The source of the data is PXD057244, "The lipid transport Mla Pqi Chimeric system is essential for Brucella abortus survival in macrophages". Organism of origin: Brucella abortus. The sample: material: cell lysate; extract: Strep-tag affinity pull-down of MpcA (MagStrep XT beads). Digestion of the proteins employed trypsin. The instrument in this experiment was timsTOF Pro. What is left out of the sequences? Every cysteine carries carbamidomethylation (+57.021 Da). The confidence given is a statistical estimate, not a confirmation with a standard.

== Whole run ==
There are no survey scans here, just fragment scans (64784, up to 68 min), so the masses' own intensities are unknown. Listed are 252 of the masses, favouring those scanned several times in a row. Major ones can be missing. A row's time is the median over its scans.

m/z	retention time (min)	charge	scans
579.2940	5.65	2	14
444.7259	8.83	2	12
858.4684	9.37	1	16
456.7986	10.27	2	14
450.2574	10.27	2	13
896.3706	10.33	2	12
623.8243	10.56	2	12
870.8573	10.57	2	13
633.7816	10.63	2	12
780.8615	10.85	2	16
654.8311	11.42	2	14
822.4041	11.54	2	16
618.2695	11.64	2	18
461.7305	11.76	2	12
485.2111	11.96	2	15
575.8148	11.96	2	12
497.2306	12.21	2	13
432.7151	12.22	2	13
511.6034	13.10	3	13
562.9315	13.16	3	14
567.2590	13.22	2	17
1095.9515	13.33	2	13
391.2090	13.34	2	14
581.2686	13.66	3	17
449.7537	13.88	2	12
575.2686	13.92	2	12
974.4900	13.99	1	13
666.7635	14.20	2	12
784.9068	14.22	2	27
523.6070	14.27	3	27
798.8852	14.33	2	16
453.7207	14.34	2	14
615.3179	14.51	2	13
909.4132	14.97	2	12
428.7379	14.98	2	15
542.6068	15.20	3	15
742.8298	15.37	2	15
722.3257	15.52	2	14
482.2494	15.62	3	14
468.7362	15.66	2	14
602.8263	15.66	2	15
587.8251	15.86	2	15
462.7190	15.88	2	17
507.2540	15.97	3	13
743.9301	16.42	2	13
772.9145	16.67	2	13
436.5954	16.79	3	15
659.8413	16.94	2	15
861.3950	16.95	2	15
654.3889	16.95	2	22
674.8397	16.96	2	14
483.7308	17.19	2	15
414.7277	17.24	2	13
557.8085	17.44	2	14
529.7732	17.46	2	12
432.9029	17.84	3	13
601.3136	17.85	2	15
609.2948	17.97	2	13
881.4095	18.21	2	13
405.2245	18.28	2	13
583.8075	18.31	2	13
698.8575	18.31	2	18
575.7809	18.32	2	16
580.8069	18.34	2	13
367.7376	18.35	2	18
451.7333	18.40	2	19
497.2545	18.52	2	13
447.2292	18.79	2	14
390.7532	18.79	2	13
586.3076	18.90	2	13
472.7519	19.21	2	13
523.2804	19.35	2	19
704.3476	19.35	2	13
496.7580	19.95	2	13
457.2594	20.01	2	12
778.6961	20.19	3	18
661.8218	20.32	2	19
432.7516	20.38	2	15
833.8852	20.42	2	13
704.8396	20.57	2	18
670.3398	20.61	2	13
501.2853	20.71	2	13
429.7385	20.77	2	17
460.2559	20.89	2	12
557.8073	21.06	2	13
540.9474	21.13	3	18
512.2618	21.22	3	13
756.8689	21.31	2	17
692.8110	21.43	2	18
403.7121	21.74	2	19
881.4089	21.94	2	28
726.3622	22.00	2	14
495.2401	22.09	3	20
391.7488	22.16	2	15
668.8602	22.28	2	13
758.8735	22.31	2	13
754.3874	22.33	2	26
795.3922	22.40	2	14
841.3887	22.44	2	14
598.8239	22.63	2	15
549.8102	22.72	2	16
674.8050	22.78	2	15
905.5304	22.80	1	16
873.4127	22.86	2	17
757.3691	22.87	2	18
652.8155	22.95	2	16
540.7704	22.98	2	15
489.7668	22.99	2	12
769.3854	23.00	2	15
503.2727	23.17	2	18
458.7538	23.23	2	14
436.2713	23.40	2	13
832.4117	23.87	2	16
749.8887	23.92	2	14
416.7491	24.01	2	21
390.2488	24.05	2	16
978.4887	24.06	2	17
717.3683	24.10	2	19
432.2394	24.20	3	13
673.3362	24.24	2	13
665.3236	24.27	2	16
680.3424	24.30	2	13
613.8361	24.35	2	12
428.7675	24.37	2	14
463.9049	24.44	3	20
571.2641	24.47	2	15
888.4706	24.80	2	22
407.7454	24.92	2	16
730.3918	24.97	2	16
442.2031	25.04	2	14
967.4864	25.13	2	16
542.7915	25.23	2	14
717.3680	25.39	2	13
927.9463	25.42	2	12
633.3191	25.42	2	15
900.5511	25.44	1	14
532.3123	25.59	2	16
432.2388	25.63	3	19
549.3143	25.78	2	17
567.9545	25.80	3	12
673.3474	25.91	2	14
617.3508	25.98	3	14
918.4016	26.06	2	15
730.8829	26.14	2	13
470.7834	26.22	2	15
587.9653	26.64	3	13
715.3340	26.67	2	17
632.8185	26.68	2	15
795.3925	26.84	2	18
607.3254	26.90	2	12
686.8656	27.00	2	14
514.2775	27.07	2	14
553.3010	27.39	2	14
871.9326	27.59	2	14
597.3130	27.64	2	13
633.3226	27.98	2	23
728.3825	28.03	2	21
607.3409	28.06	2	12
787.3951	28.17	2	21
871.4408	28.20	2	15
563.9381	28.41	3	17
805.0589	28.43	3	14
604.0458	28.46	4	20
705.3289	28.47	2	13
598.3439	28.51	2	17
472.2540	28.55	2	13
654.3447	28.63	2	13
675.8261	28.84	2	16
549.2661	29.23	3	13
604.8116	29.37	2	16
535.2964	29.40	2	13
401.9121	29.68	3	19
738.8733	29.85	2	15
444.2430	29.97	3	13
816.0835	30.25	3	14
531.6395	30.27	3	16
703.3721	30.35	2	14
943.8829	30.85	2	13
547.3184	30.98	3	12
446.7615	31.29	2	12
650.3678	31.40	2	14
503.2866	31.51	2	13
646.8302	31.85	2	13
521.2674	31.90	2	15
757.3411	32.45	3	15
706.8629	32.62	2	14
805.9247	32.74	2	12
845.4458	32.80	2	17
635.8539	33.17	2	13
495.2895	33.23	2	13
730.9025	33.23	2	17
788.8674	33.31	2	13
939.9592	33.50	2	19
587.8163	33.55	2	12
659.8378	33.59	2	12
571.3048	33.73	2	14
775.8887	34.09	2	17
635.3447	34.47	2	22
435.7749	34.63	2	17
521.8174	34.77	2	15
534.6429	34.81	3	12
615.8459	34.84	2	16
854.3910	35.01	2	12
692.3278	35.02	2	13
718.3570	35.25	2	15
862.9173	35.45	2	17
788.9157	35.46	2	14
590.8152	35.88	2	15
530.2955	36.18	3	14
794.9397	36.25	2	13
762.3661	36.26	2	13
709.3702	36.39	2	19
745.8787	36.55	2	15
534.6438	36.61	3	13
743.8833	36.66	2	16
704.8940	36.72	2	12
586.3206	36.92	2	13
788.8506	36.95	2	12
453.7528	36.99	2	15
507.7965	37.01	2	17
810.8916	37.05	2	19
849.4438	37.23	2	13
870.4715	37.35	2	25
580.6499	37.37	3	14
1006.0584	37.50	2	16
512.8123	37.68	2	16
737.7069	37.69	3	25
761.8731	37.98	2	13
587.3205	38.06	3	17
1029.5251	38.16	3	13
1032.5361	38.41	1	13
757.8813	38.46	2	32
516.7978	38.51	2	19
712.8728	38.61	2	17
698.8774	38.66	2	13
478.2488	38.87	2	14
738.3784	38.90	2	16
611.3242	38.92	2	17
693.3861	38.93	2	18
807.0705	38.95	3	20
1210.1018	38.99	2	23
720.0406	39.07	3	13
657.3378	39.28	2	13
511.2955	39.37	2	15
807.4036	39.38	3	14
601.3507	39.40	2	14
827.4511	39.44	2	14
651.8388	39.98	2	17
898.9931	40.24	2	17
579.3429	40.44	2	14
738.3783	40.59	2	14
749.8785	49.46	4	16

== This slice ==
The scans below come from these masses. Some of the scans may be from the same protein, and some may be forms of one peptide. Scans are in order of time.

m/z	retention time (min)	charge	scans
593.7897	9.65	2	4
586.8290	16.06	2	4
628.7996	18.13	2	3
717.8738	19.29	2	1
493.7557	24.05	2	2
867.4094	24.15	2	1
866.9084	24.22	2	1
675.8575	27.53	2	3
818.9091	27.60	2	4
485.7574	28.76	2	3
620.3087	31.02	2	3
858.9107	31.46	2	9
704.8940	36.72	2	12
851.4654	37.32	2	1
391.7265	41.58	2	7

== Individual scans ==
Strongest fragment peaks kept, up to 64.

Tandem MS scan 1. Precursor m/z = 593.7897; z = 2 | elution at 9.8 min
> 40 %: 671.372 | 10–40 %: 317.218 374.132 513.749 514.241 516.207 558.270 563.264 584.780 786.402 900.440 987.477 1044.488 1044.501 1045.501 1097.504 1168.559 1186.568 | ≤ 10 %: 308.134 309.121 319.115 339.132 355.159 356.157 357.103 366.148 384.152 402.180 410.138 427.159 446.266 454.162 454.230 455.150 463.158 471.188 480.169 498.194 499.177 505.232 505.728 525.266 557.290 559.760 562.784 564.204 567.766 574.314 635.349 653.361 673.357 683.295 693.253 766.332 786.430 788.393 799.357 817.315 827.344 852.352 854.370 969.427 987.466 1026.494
Identified fragments: 317.22 is y3, 355.16 is internal-PQE, 374.13 is internal-GSND, 384.15 is b5-NH3, 446.27 is y4, 454.23 is internal-PQEV, 498.19 is b6-H2O, 499.18 is b6-NH3, 513.75 is y10-H2O 2+, 514.24 is y10-NH3 2+, 516.21 is b6, 525.27 is internal-PQEVA, 557.29 is y5-NH3, 558.27 is y11 2+, 574.31 is y5, 584.78 is prec-H2O 2+, 653.36 is y6-H2O, 671.37 is y6, 786.40 is y7, 852.35 is b9-H2O, 900.44 is y8, 969.43 is b10, 987.48 is y9, 1026.49 is y10-H2O, 1044.50 is y10, 1097.50 is y11-H2O, 1186.57 is prec
Likeliest peptide: AAGSNDPQEVAK
Confidence: 99%
From: Leu/Ile/Val-binding protein homolog 1 (BruAb1_1767, Q57B99)

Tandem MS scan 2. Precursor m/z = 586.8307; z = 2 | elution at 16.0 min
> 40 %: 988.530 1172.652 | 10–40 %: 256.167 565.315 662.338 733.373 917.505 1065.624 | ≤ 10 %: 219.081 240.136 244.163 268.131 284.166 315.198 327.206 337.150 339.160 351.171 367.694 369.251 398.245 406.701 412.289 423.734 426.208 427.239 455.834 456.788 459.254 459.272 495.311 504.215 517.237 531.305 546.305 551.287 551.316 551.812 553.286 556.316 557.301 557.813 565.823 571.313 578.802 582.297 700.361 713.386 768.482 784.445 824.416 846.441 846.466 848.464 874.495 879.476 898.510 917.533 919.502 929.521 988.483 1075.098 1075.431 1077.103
Identified fragments: 256.17 is b3, 327.21 is b4, 369.25 is internal-LAAI, 423.73 is y7 2+, 459.25 is y8 2+, 551.32 is y10 2+, 662.34 is y5, 733.37 is y6, 846.47 is y7, 917.51 is y8, 988.53 is y9, 1172.65 is prec
Likeliest peptide: ALAAIAKEEEK
Confidence: 99%
From: 3-dehydroquinate dehydratase (aroQ, P0C101)

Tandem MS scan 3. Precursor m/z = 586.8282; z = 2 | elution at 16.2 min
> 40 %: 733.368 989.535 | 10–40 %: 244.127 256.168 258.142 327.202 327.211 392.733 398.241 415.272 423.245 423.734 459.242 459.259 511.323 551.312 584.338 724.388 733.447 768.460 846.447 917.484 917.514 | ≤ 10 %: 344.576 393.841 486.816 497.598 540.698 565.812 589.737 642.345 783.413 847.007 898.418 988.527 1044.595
Same precursor as scan 2 and at about the same time. Recurring here: scan 2's b4, y6, y7, y7 2+, y8, y8 2+, y9 and y10 2+.
Identified fragments: 256.17 is b3, 258.14 is y2-H2O, 327.20 is b4, 423.73 is y7 2+, 459.26 is y8 2+, 511.32 is b6, 551.31 is y10 2+, 733.37 is y6, 768.46 is b8, 846.45 is y7, 917.48 is y8, 988.53 is y9
Likeliest peptide: ALAAIAKEEEK
Confidence: 99%
From: 3-dehydroquinate dehydratase (aroQ, P0C101)

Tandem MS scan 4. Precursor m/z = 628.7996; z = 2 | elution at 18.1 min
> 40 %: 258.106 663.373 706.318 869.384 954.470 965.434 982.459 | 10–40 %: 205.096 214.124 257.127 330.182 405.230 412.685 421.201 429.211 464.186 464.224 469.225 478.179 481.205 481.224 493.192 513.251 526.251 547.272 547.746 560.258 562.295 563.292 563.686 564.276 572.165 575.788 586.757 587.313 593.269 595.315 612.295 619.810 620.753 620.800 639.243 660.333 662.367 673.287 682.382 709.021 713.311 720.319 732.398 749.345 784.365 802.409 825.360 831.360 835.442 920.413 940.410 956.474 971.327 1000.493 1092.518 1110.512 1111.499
Identified fragments: 258.11 is y2-NH3, 429.21 is b5, 706.32 is b7, 869.38 is b8, 954.47 is a9, 956.47 is y7, 965.43 is b9-NH3, 982.46 is b9, 1092.52 is b10-H2O, 1110.51 is b10, 1111.50 is y9-NH3
Likeliest peptide: GADGKYNYIQQ
Confidence: 99%
From: Leu/Ile/Val-binding protein homolog 1 (BruAb1_1767, Q57B99)

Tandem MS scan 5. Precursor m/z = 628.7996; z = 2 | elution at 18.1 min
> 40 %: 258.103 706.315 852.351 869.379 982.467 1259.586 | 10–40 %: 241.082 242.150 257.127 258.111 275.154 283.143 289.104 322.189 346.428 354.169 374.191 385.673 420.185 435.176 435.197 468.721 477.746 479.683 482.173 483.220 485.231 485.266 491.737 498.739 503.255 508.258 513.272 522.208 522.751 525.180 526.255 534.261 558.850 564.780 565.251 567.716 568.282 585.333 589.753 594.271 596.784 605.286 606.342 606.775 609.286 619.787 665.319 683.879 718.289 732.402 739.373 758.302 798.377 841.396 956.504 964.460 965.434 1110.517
The same precursor as scan 4 and at about the same time. Shared peaks include that scan's b7, b8, b9 and b10.
Identified fragments: 257.13 is y2-H2O, 258.11 is y2-NH3, 435.20 is b8 2+, 483.22 is b9-NH3 2+, 491.74 is b9 2+, 498.74 is y8-NH3 2+, 534.26 is y4-NH3, 564.78 is y9 2+, 619.79 is prec-H2O 2+, 665.32 is y5, 706.32 is b7, 852.35 is b8-NH3, 869.38 is b8, 964.46 is b9-H2O, 965.43 is b9-NH3, 982.47 is b9, 1110.52 is b10
Likeliest peptide: GADGKYNYIQQ
Confidence: 99%
From: Leu/Ile/Val-binding protein homolog 1 (BruAb1_1767, Q57B99)

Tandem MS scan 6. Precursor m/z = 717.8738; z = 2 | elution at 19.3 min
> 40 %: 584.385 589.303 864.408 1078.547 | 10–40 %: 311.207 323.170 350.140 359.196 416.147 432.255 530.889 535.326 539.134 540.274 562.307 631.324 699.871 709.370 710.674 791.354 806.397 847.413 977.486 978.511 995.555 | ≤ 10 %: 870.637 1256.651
Identified fragments: 432.26 is y3, 589.30 is y10 2+, 631.32 is y11-NH3 2+, 864.41 is y7, 977.49 is y8, 1078.55 is y9
Likeliest peptide: GVTVTISTDEKER
Confidence: 90%
From: Metal-binding protein (BruAb1_0790, Q57DX6)

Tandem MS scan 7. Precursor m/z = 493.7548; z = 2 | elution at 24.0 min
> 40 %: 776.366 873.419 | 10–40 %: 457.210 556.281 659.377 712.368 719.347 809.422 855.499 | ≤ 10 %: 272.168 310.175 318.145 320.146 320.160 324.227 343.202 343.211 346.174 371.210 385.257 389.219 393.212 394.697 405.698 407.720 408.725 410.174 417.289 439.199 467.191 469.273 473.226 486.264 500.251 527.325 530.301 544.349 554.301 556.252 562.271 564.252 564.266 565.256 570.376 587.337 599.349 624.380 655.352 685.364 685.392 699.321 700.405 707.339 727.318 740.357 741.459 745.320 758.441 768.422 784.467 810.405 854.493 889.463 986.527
Identified fragments: 310.18 is y2, 318.15 is internal-PGY, 320.16 is internal-GYV, 393.21 is y3-CH4SO, 410.17 is internal-YVM(ox), 439.20 is y3-H2O, 457.21 is y3, 530.30 is b5, 556.28 is y4, 564.25 is internal-PGYVM(ox), 712.37 is y6-CH4SO, 719.35 is y5, 727.32 is internal-PGYVM(ox)Y, 776.37 is y6, 809.42 is y7-CH4SO, 873.42 is y7
Likeliest peptide: LPGYVM(ox)YK
Confidence: 99%
From: Leu/Ile/Val-binding protein homolog 1 (BruAb1_1767, Q57B99)

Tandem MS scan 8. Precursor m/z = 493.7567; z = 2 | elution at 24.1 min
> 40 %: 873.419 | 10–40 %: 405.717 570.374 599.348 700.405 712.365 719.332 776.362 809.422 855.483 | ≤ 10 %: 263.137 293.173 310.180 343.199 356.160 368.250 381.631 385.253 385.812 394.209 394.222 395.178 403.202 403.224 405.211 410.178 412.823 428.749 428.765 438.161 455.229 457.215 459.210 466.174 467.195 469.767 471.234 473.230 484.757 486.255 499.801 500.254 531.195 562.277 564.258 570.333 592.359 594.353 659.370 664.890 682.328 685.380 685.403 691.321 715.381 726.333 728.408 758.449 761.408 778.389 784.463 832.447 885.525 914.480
Same precursor as scan 7 and at about the same time. Shared peaks include scan 7's y2, y3, y5, y6 and y7.
Identified fragments: 310.18 is y2, 410.18 is internal-YVM(ox), 457.22 is y3, 467.20 is internal-GYVM(ox), 484.76 is prec-H2O 2+, 712.37 is y6-CH4SO, 719.33 is y5, 776.36 is y6, 809.42 is y7-CH4SO, 873.42 is y7
Likeliest peptide: LPGYVM(ox)YK
Confidence: 99%
From: Leu/Ile/Val-binding protein homolog 1 (BruAb1_1767, Q57B99)

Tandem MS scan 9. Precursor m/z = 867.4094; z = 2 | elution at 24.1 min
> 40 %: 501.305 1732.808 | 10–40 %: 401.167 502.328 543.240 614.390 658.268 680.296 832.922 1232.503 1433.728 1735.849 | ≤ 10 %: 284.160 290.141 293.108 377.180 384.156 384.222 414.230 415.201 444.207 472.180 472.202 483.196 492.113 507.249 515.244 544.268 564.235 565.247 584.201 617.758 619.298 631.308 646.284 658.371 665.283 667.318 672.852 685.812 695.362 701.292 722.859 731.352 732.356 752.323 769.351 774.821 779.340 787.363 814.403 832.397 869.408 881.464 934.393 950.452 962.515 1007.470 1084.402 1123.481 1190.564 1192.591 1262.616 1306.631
Identified fragments: 401.17 is b4, 444.21 is a5, 472.20 is b5, 501.31 is y5, 515.24 is a6, 543.24 is b6, 614.39 is y6, 631.31 is y12 2+, 658.27 is b7, 731.35 is y14 2+, 787.36 is y15-NH3 2+, 1190.56 is y11, 1232.50 is b12, 1732.81 is prec
Likeliest peptide: AAEEAADNEM(ox)ALPSGIK picked at isotope +1
Confidence: 90%
From: HTH merR-type domain-containing protein (BruAb1_0794, Q57DX2)

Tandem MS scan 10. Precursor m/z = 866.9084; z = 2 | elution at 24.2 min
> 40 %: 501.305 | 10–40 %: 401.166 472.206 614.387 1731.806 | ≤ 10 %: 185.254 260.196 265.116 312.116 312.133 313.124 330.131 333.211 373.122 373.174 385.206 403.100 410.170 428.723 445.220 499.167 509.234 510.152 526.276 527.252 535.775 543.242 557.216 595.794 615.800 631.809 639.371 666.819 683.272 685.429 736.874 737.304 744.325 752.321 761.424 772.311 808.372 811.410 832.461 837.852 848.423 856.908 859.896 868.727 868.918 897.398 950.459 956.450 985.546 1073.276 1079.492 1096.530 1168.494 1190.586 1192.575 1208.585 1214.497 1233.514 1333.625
Identified fragments: 260.20 is y2, 330.13 is internal-AEE, 373.17 is a4, 401.17 is b4, 472.21 is b5, 501.31 is y5, 543.24 is b6, 595.79 is y11 2+, 614.39 is y6, 666.82 is y13 2+, 685.43 is y7, 772.31 is b8, 832.46 is y8, 1190.59 is y11, 1214.50 is b12-H2O
Likeliest peptide: AAEEAADNEM(ox)ALPSGIK
Confidence: 99%
From: HTH merR-type domain-containing protein (BruAb1_0794, Q57DX2)

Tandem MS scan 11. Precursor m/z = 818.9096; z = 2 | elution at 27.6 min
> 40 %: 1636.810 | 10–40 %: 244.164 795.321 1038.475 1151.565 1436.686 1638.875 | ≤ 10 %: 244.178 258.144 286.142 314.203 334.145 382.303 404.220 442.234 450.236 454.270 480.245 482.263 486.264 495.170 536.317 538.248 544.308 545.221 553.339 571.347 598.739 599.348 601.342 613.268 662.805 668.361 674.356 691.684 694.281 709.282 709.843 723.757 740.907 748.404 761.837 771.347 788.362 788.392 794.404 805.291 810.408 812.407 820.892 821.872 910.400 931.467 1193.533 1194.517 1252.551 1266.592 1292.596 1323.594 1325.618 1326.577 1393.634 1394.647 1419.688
Identified fragments: 244.16 is y2, 286.14 is internal-LGD, 314.20 is b3, 486.26 is b5, 495.17 is internal-SYDE, 544.31 is y5, 571.35 is a6, 599.35 is b6, 668.36 is b7-H2O, 709.84 is y13-H2O 2+, 771.35 is y7-NH3, 788.39 is y7, 810.41 is prec-NH3 2+, 1038.48 is y9, 1151.57 is y10, 1266.59 is y11, 1323.59 is y12, 1393.63 is b13, 1394.65 is b13 13C, 1419.69 is y13-NH3, 1436.69 is y13, 1636.81 is prec
Likeliest peptide: TVLGDLSYDEKGDPK
Confidence: 99%
From: Leu/Ile/Val-binding protein homolog 1 (BruAb1_1767, Q57B99)

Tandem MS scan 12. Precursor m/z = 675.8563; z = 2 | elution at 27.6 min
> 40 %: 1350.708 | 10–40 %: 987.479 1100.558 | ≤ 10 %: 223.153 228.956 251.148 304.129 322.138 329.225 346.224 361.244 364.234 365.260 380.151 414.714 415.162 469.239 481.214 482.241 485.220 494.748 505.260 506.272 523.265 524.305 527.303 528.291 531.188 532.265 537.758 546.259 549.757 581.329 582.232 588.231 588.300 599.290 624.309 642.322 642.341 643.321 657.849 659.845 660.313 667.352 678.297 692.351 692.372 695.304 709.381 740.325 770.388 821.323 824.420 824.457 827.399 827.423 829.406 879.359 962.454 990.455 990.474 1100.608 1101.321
Identified fragments: 223.15 is a2, 251.15 is b2, 304.13 is internal-GYT-H2O, 322.14 is internal-GYT, 346.22 is b3-H2O, 361.24 is y3, 364.23 is b3, 524.31 is y4, 527.30 is b4, 546.26 is b9 2+, 581.33 is y5, 624.31 is b5-H2O, 642.32 is b5, 667.35 is prec-NH3 2+, 692.35 is y6-NH3, 709.38 is y6, 770.39 is b6, 824.42 is y7, 827.40 is b7, 987.48 is y8, 990.47 is b8, 1100.56 is y9, 1350.71 is prec
Likeliest peptide: HLLYDQGYTIK
Confidence: 99%
From: HTH merR-type domain-containing protein (BruAb1_0794, Q57DX2)

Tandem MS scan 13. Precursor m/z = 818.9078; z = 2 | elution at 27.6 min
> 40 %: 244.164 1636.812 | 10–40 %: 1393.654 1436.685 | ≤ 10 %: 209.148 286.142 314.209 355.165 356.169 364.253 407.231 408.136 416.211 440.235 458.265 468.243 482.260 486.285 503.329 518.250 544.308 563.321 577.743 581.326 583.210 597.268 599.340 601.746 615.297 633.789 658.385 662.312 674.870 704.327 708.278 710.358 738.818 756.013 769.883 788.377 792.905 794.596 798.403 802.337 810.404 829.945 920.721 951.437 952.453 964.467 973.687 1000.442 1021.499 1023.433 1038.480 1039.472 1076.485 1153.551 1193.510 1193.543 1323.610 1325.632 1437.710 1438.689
The same precursor as scan 11 and at about the same time. The peaks in common include that scan's b6, b13, y2, y5, y7, y9, y12 and y13.
Identified fragments: 244.16 is y2, 286.14 is internal-LGD, 314.21 is b3, 416.21 is y4, 468.24 is b5-H2O, 544.31 is y5, 581.33 is b6-H2O, 599.34 is b6, 633.79 is y11 2+, 662.31 is y12 2+, 788.38 is y7, 810.40 is prec-NH3 2+, 951.44 is y8, 964.47 is b9, 1038.48 is y9, 1323.61 is y12, 1393.65 is b13, 1436.69 is y13, 1636.81 is prec
Likeliest peptide: TVLGDLSYDEKGDPK
Confidence: 99%
From: Leu/Ile/Val-binding protein homolog 1 (BruAb1_1767, Q57B99)

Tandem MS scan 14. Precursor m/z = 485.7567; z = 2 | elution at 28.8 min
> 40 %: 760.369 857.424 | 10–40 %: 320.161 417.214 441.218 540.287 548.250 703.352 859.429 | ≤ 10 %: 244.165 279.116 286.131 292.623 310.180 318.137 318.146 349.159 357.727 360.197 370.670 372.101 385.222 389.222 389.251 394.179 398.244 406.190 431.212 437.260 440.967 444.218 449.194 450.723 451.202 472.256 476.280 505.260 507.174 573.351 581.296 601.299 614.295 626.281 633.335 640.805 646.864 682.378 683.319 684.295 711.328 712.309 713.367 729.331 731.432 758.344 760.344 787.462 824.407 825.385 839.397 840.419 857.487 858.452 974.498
Compared with scan 7, this peptide measures about 16.00 Da lighter. Recurring here: scan 7's y2. Shifted by that mass: scan 7's y3 to 441.22, y4 to 540.29, y5 to 703.35, y6 to 760.37, y7 to 857.42.
Identified fragments: 310.18 is y2, 318.15 is internal-PGY, 320.16 is internal-GYV, 394.18 is internal-YVM, 417.21 is internal-PGYV, 441.22 is y3, 451.20 is internal-GYVM, 540.29 is y4, 703.35 is y5, 760.37 is y6, 824.41 is b7, 857.42 is y7
Likeliest peptide: LPGYVMYK
Confidence: 99%
From: Leu/Ile/Val-binding protein homolog 1 (BruAb1_1767, Q57B99)

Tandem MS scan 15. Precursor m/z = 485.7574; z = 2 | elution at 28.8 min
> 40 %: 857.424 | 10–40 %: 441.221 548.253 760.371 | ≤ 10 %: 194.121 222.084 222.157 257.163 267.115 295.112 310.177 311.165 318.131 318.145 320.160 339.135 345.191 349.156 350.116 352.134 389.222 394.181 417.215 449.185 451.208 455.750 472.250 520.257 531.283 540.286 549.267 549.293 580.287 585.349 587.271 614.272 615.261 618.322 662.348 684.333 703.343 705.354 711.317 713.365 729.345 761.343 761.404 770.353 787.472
Same precursor as scan 14 and at about the same time. The peaks in common include that scan's y2, y3, y4, y5, y6 and y7.
Identified fragments: 267.12 is internal-MY-CO, 295.11 is internal-MY, 310.18 is y2, 318.15 is internal-PGY, 320.16 is internal-GYV, 394.18 is internal-YVM, 417.22 is internal-PGYV, 441.22 is y3, 540.29 is y4, 548.25 is internal-PGYVM, 703.34 is y5, 711.32 is internal-PGYVMY, 760.37 is y6, 857.42 is y7
Likeliest peptide: LPGYVMYK
Confidence: 99%
From: Leu/Ile/Val-binding protein homolog 1 (BruAb1_1767, Q57B99)

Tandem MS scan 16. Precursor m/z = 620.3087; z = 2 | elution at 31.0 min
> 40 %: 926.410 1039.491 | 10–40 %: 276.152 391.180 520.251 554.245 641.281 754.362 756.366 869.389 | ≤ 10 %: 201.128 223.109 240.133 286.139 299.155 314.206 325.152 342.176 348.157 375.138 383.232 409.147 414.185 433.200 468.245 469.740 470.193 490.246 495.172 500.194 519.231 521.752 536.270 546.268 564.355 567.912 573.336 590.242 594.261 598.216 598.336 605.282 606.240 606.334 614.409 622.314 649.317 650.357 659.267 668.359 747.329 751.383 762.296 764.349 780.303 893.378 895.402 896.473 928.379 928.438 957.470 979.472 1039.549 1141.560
Compared with scan 13, this peptide measures about 397.20 Da lighter. Shared peaks include that scan's b3. Moved by the same mass: that scan's y7 to 391.18 (y3 here), y8 to 554.25 (y4 here), y9 to 641.28 (y5 here), y12 to 926.41 (y8 here), y13 to 1039.49 (y9 here).
Identified fragments: 276.15 is y2, 286.14 is internal-LGD, 314.21 is b3, 391.18 is y3, 468.25 is b5-H2O, 495.17 is internal-SYDE, 520.25 is y9 2+, 554.25 is y4, 641.28 is y5, 668.36 is b7-H2O, 754.36 is y6, 869.39 is y7, 926.41 is y8, 1039.49 is y9
Likeliest peptide: TVLGDLSYDEK
Confidence: 99%
From: Leu/Ile/Val-binding protein homolog 1 (BruAb1_1767, Q57B99)

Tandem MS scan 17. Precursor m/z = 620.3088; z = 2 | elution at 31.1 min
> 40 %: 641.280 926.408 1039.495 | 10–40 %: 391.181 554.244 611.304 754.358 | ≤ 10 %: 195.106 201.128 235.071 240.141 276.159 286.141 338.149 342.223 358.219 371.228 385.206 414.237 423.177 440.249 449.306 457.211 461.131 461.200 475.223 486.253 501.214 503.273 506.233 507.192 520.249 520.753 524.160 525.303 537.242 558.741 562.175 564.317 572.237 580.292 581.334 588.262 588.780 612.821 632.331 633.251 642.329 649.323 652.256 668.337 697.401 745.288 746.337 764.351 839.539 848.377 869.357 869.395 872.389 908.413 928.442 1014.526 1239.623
The same precursor as scan 16 and at about the same time. Recurring here: that scan's y3, y4, y5, y6, y7, y8, y9 and y9 2+.
Identified fragments: 276.16 is y2, 286.14 is internal-LGD, 371.23 is b4, 385.21 is internal-VLGD, 391.18 is y3, 486.25 is b5, 520.25 is y9 2+, 554.24 is y4, 581.33 is b6-H2O, 611.30 is prec-H2O 2+, 641.28 is y5, 754.36 is y6, 869.40 is y7, 926.41 is y8, 1039.50 is y9
Likeliest peptide: TVLGDLSYDEK
Confidence: 99%
From: Leu/Ile/Val-binding protein homolog 1 (BruAb1_1767, Q57B99)

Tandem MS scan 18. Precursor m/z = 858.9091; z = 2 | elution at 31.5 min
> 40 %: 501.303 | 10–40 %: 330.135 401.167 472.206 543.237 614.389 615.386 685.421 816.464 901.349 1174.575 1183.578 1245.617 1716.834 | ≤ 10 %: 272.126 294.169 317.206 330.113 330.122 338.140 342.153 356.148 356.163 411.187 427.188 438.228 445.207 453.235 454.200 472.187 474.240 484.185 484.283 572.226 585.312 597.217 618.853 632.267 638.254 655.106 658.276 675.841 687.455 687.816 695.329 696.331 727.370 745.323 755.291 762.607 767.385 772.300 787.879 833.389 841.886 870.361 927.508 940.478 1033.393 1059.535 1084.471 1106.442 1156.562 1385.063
Against scan 10, this peptide measures about 16.00 Da lighter. The peaks in common include scan 10's b4, b5, b6, b8, y5, y6 and y7. Moved by the same mass: scan 10's y8 to 816.46, y11 to 1174.58.
Identified fragments: 272.13 is b3, 401.17 is b4, 454.20 is b5-H2O, 472.21 is b5, 484.28 is y5-NH3, 501.30 is y5, 543.24 is b6, 614.39 is y6, 658.28 is b7, 685.42 is y7, 755.29 is b8-NH3, 772.30 is b8, 787.88 is y15 2+, 816.46 is y8, 901.35 is b9, 927.51 is y9-H2O, 1059.54 is y10, 1156.56 is y11-H2O, 1174.58 is y11, 1245.62 is y12
Likeliest peptide: AAEEAADNEMALPSGIK
Confidence: 99%
From: HTH merR-type domain-containing protein (BruAb1_0794, Q57DX2)

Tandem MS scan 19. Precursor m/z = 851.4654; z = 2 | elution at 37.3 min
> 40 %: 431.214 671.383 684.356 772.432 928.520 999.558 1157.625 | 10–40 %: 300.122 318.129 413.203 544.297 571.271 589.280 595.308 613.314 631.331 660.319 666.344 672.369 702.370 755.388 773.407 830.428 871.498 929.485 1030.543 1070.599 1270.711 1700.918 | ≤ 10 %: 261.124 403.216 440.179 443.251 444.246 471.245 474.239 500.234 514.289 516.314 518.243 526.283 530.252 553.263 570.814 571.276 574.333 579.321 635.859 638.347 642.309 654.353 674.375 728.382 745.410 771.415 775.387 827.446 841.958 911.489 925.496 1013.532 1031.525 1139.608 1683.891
Identified fragments: none
Likeliest peptide: no peptide assigned
Seems to contain ions of: TSEILSAAGVTPTALNR, 2+, precursor 850.96. Ions: 318.13 is b3, 431.21 is b4, 544.30 is b5, 574.33 is y5, 631.33 is b6, 671.38 is y6, 702.37 is b7, 772.43 is y7, 773.41 is b8, 830.43 is b9, 871.50 is y8, 928.52 is y9, 999.56 is y10, 1030.54 is b11, 1070.60 is y11, 1157.63 is y12, 1270.71 is y13

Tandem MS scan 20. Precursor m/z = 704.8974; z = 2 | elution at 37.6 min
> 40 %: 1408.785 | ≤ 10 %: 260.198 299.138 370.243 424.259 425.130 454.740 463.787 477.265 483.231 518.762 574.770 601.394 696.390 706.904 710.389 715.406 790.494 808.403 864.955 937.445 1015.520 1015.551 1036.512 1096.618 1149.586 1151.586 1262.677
Identified fragments: 260.20 is y2, 299.14 is a2, 463.79 is y8 2+, 483.23 is b3, 518.76 is b8 2+, 601.39 is y5, 696.39 is prec-NH3 2+, 808.40 is b6, 1036.51 is b8, 1149.59 is b9, 1262.68 is b10, 1408.79 is prec
Likeliest peptide: YYRPLDVELLK
Confidence: 98%
From: HTH merR-type domain-containing protein (BruAb1_0794, Q57DX2)

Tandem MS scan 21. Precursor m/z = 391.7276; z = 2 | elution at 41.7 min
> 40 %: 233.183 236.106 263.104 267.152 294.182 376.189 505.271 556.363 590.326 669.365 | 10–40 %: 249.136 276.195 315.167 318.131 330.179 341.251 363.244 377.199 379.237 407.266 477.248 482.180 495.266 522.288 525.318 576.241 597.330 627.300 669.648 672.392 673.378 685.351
Identified fragments: none
Likeliest peptide: no reliable match

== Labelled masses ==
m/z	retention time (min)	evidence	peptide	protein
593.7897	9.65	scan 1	AAGSNDPQEVAK	BruAb1_1767
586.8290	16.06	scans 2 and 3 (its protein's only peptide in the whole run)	ALAAIAKEEEK	aroQ (rests on one peptide)
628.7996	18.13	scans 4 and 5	GADGKYNYIQQ	BruAb1_1767
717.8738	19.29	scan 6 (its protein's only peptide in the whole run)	GVTVTISTDEKER	Metal-binding protein (Q57DX6) (rests on one peptide)
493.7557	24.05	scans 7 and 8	LPGYVM(ox)YK	BruAb1_1767
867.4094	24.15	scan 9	AAEEAADNEM(ox)ALPSGIK picked at isotope +1	HTH merR-type domain-containing protein (Q57DX2)
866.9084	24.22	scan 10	AAEEAADNEM(ox)ALPSGIK	HTH merR-type domain-containing protein (Q57DX2)
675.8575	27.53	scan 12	HLLYDQGYTIK	HTH merR-type domain-containing protein (Q57DX2)
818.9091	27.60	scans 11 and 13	TVLGDLSYDEKGDPK	BruAb1_1767
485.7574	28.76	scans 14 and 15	LPGYVMYK	BruAb1_1767
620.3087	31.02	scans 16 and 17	TVLGDLSYDEK	BruAb1_1767
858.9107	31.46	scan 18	AAEEAADNEMALPSGIK	HTH merR-type domain-containing protein (Q57DX2)
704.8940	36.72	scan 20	YYRPLDVELLK	HTH merR-type domain-containing protein (Q57DX2)
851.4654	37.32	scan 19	not assigned	-
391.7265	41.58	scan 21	not assigned	-

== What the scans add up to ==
- Scans 1, 4, 5, 7, 8, 11, 13, 14, 15, 16 and 17: 5 peptides of Leu/Ile/Val-binding protein homolog 1 (BruAb1_1767, Q57B99). These scans cover residues 314-325, 335-357 and 361-371 of its 371 residues.
- Scans 9, 10, 12, 18 and 20: 3 peptides of HTH merR-type domain-containing protein (BruAb1_0794, Q57DX2). These scans cover residues 47-57, 61-71 and 111-127 of its 180 residues.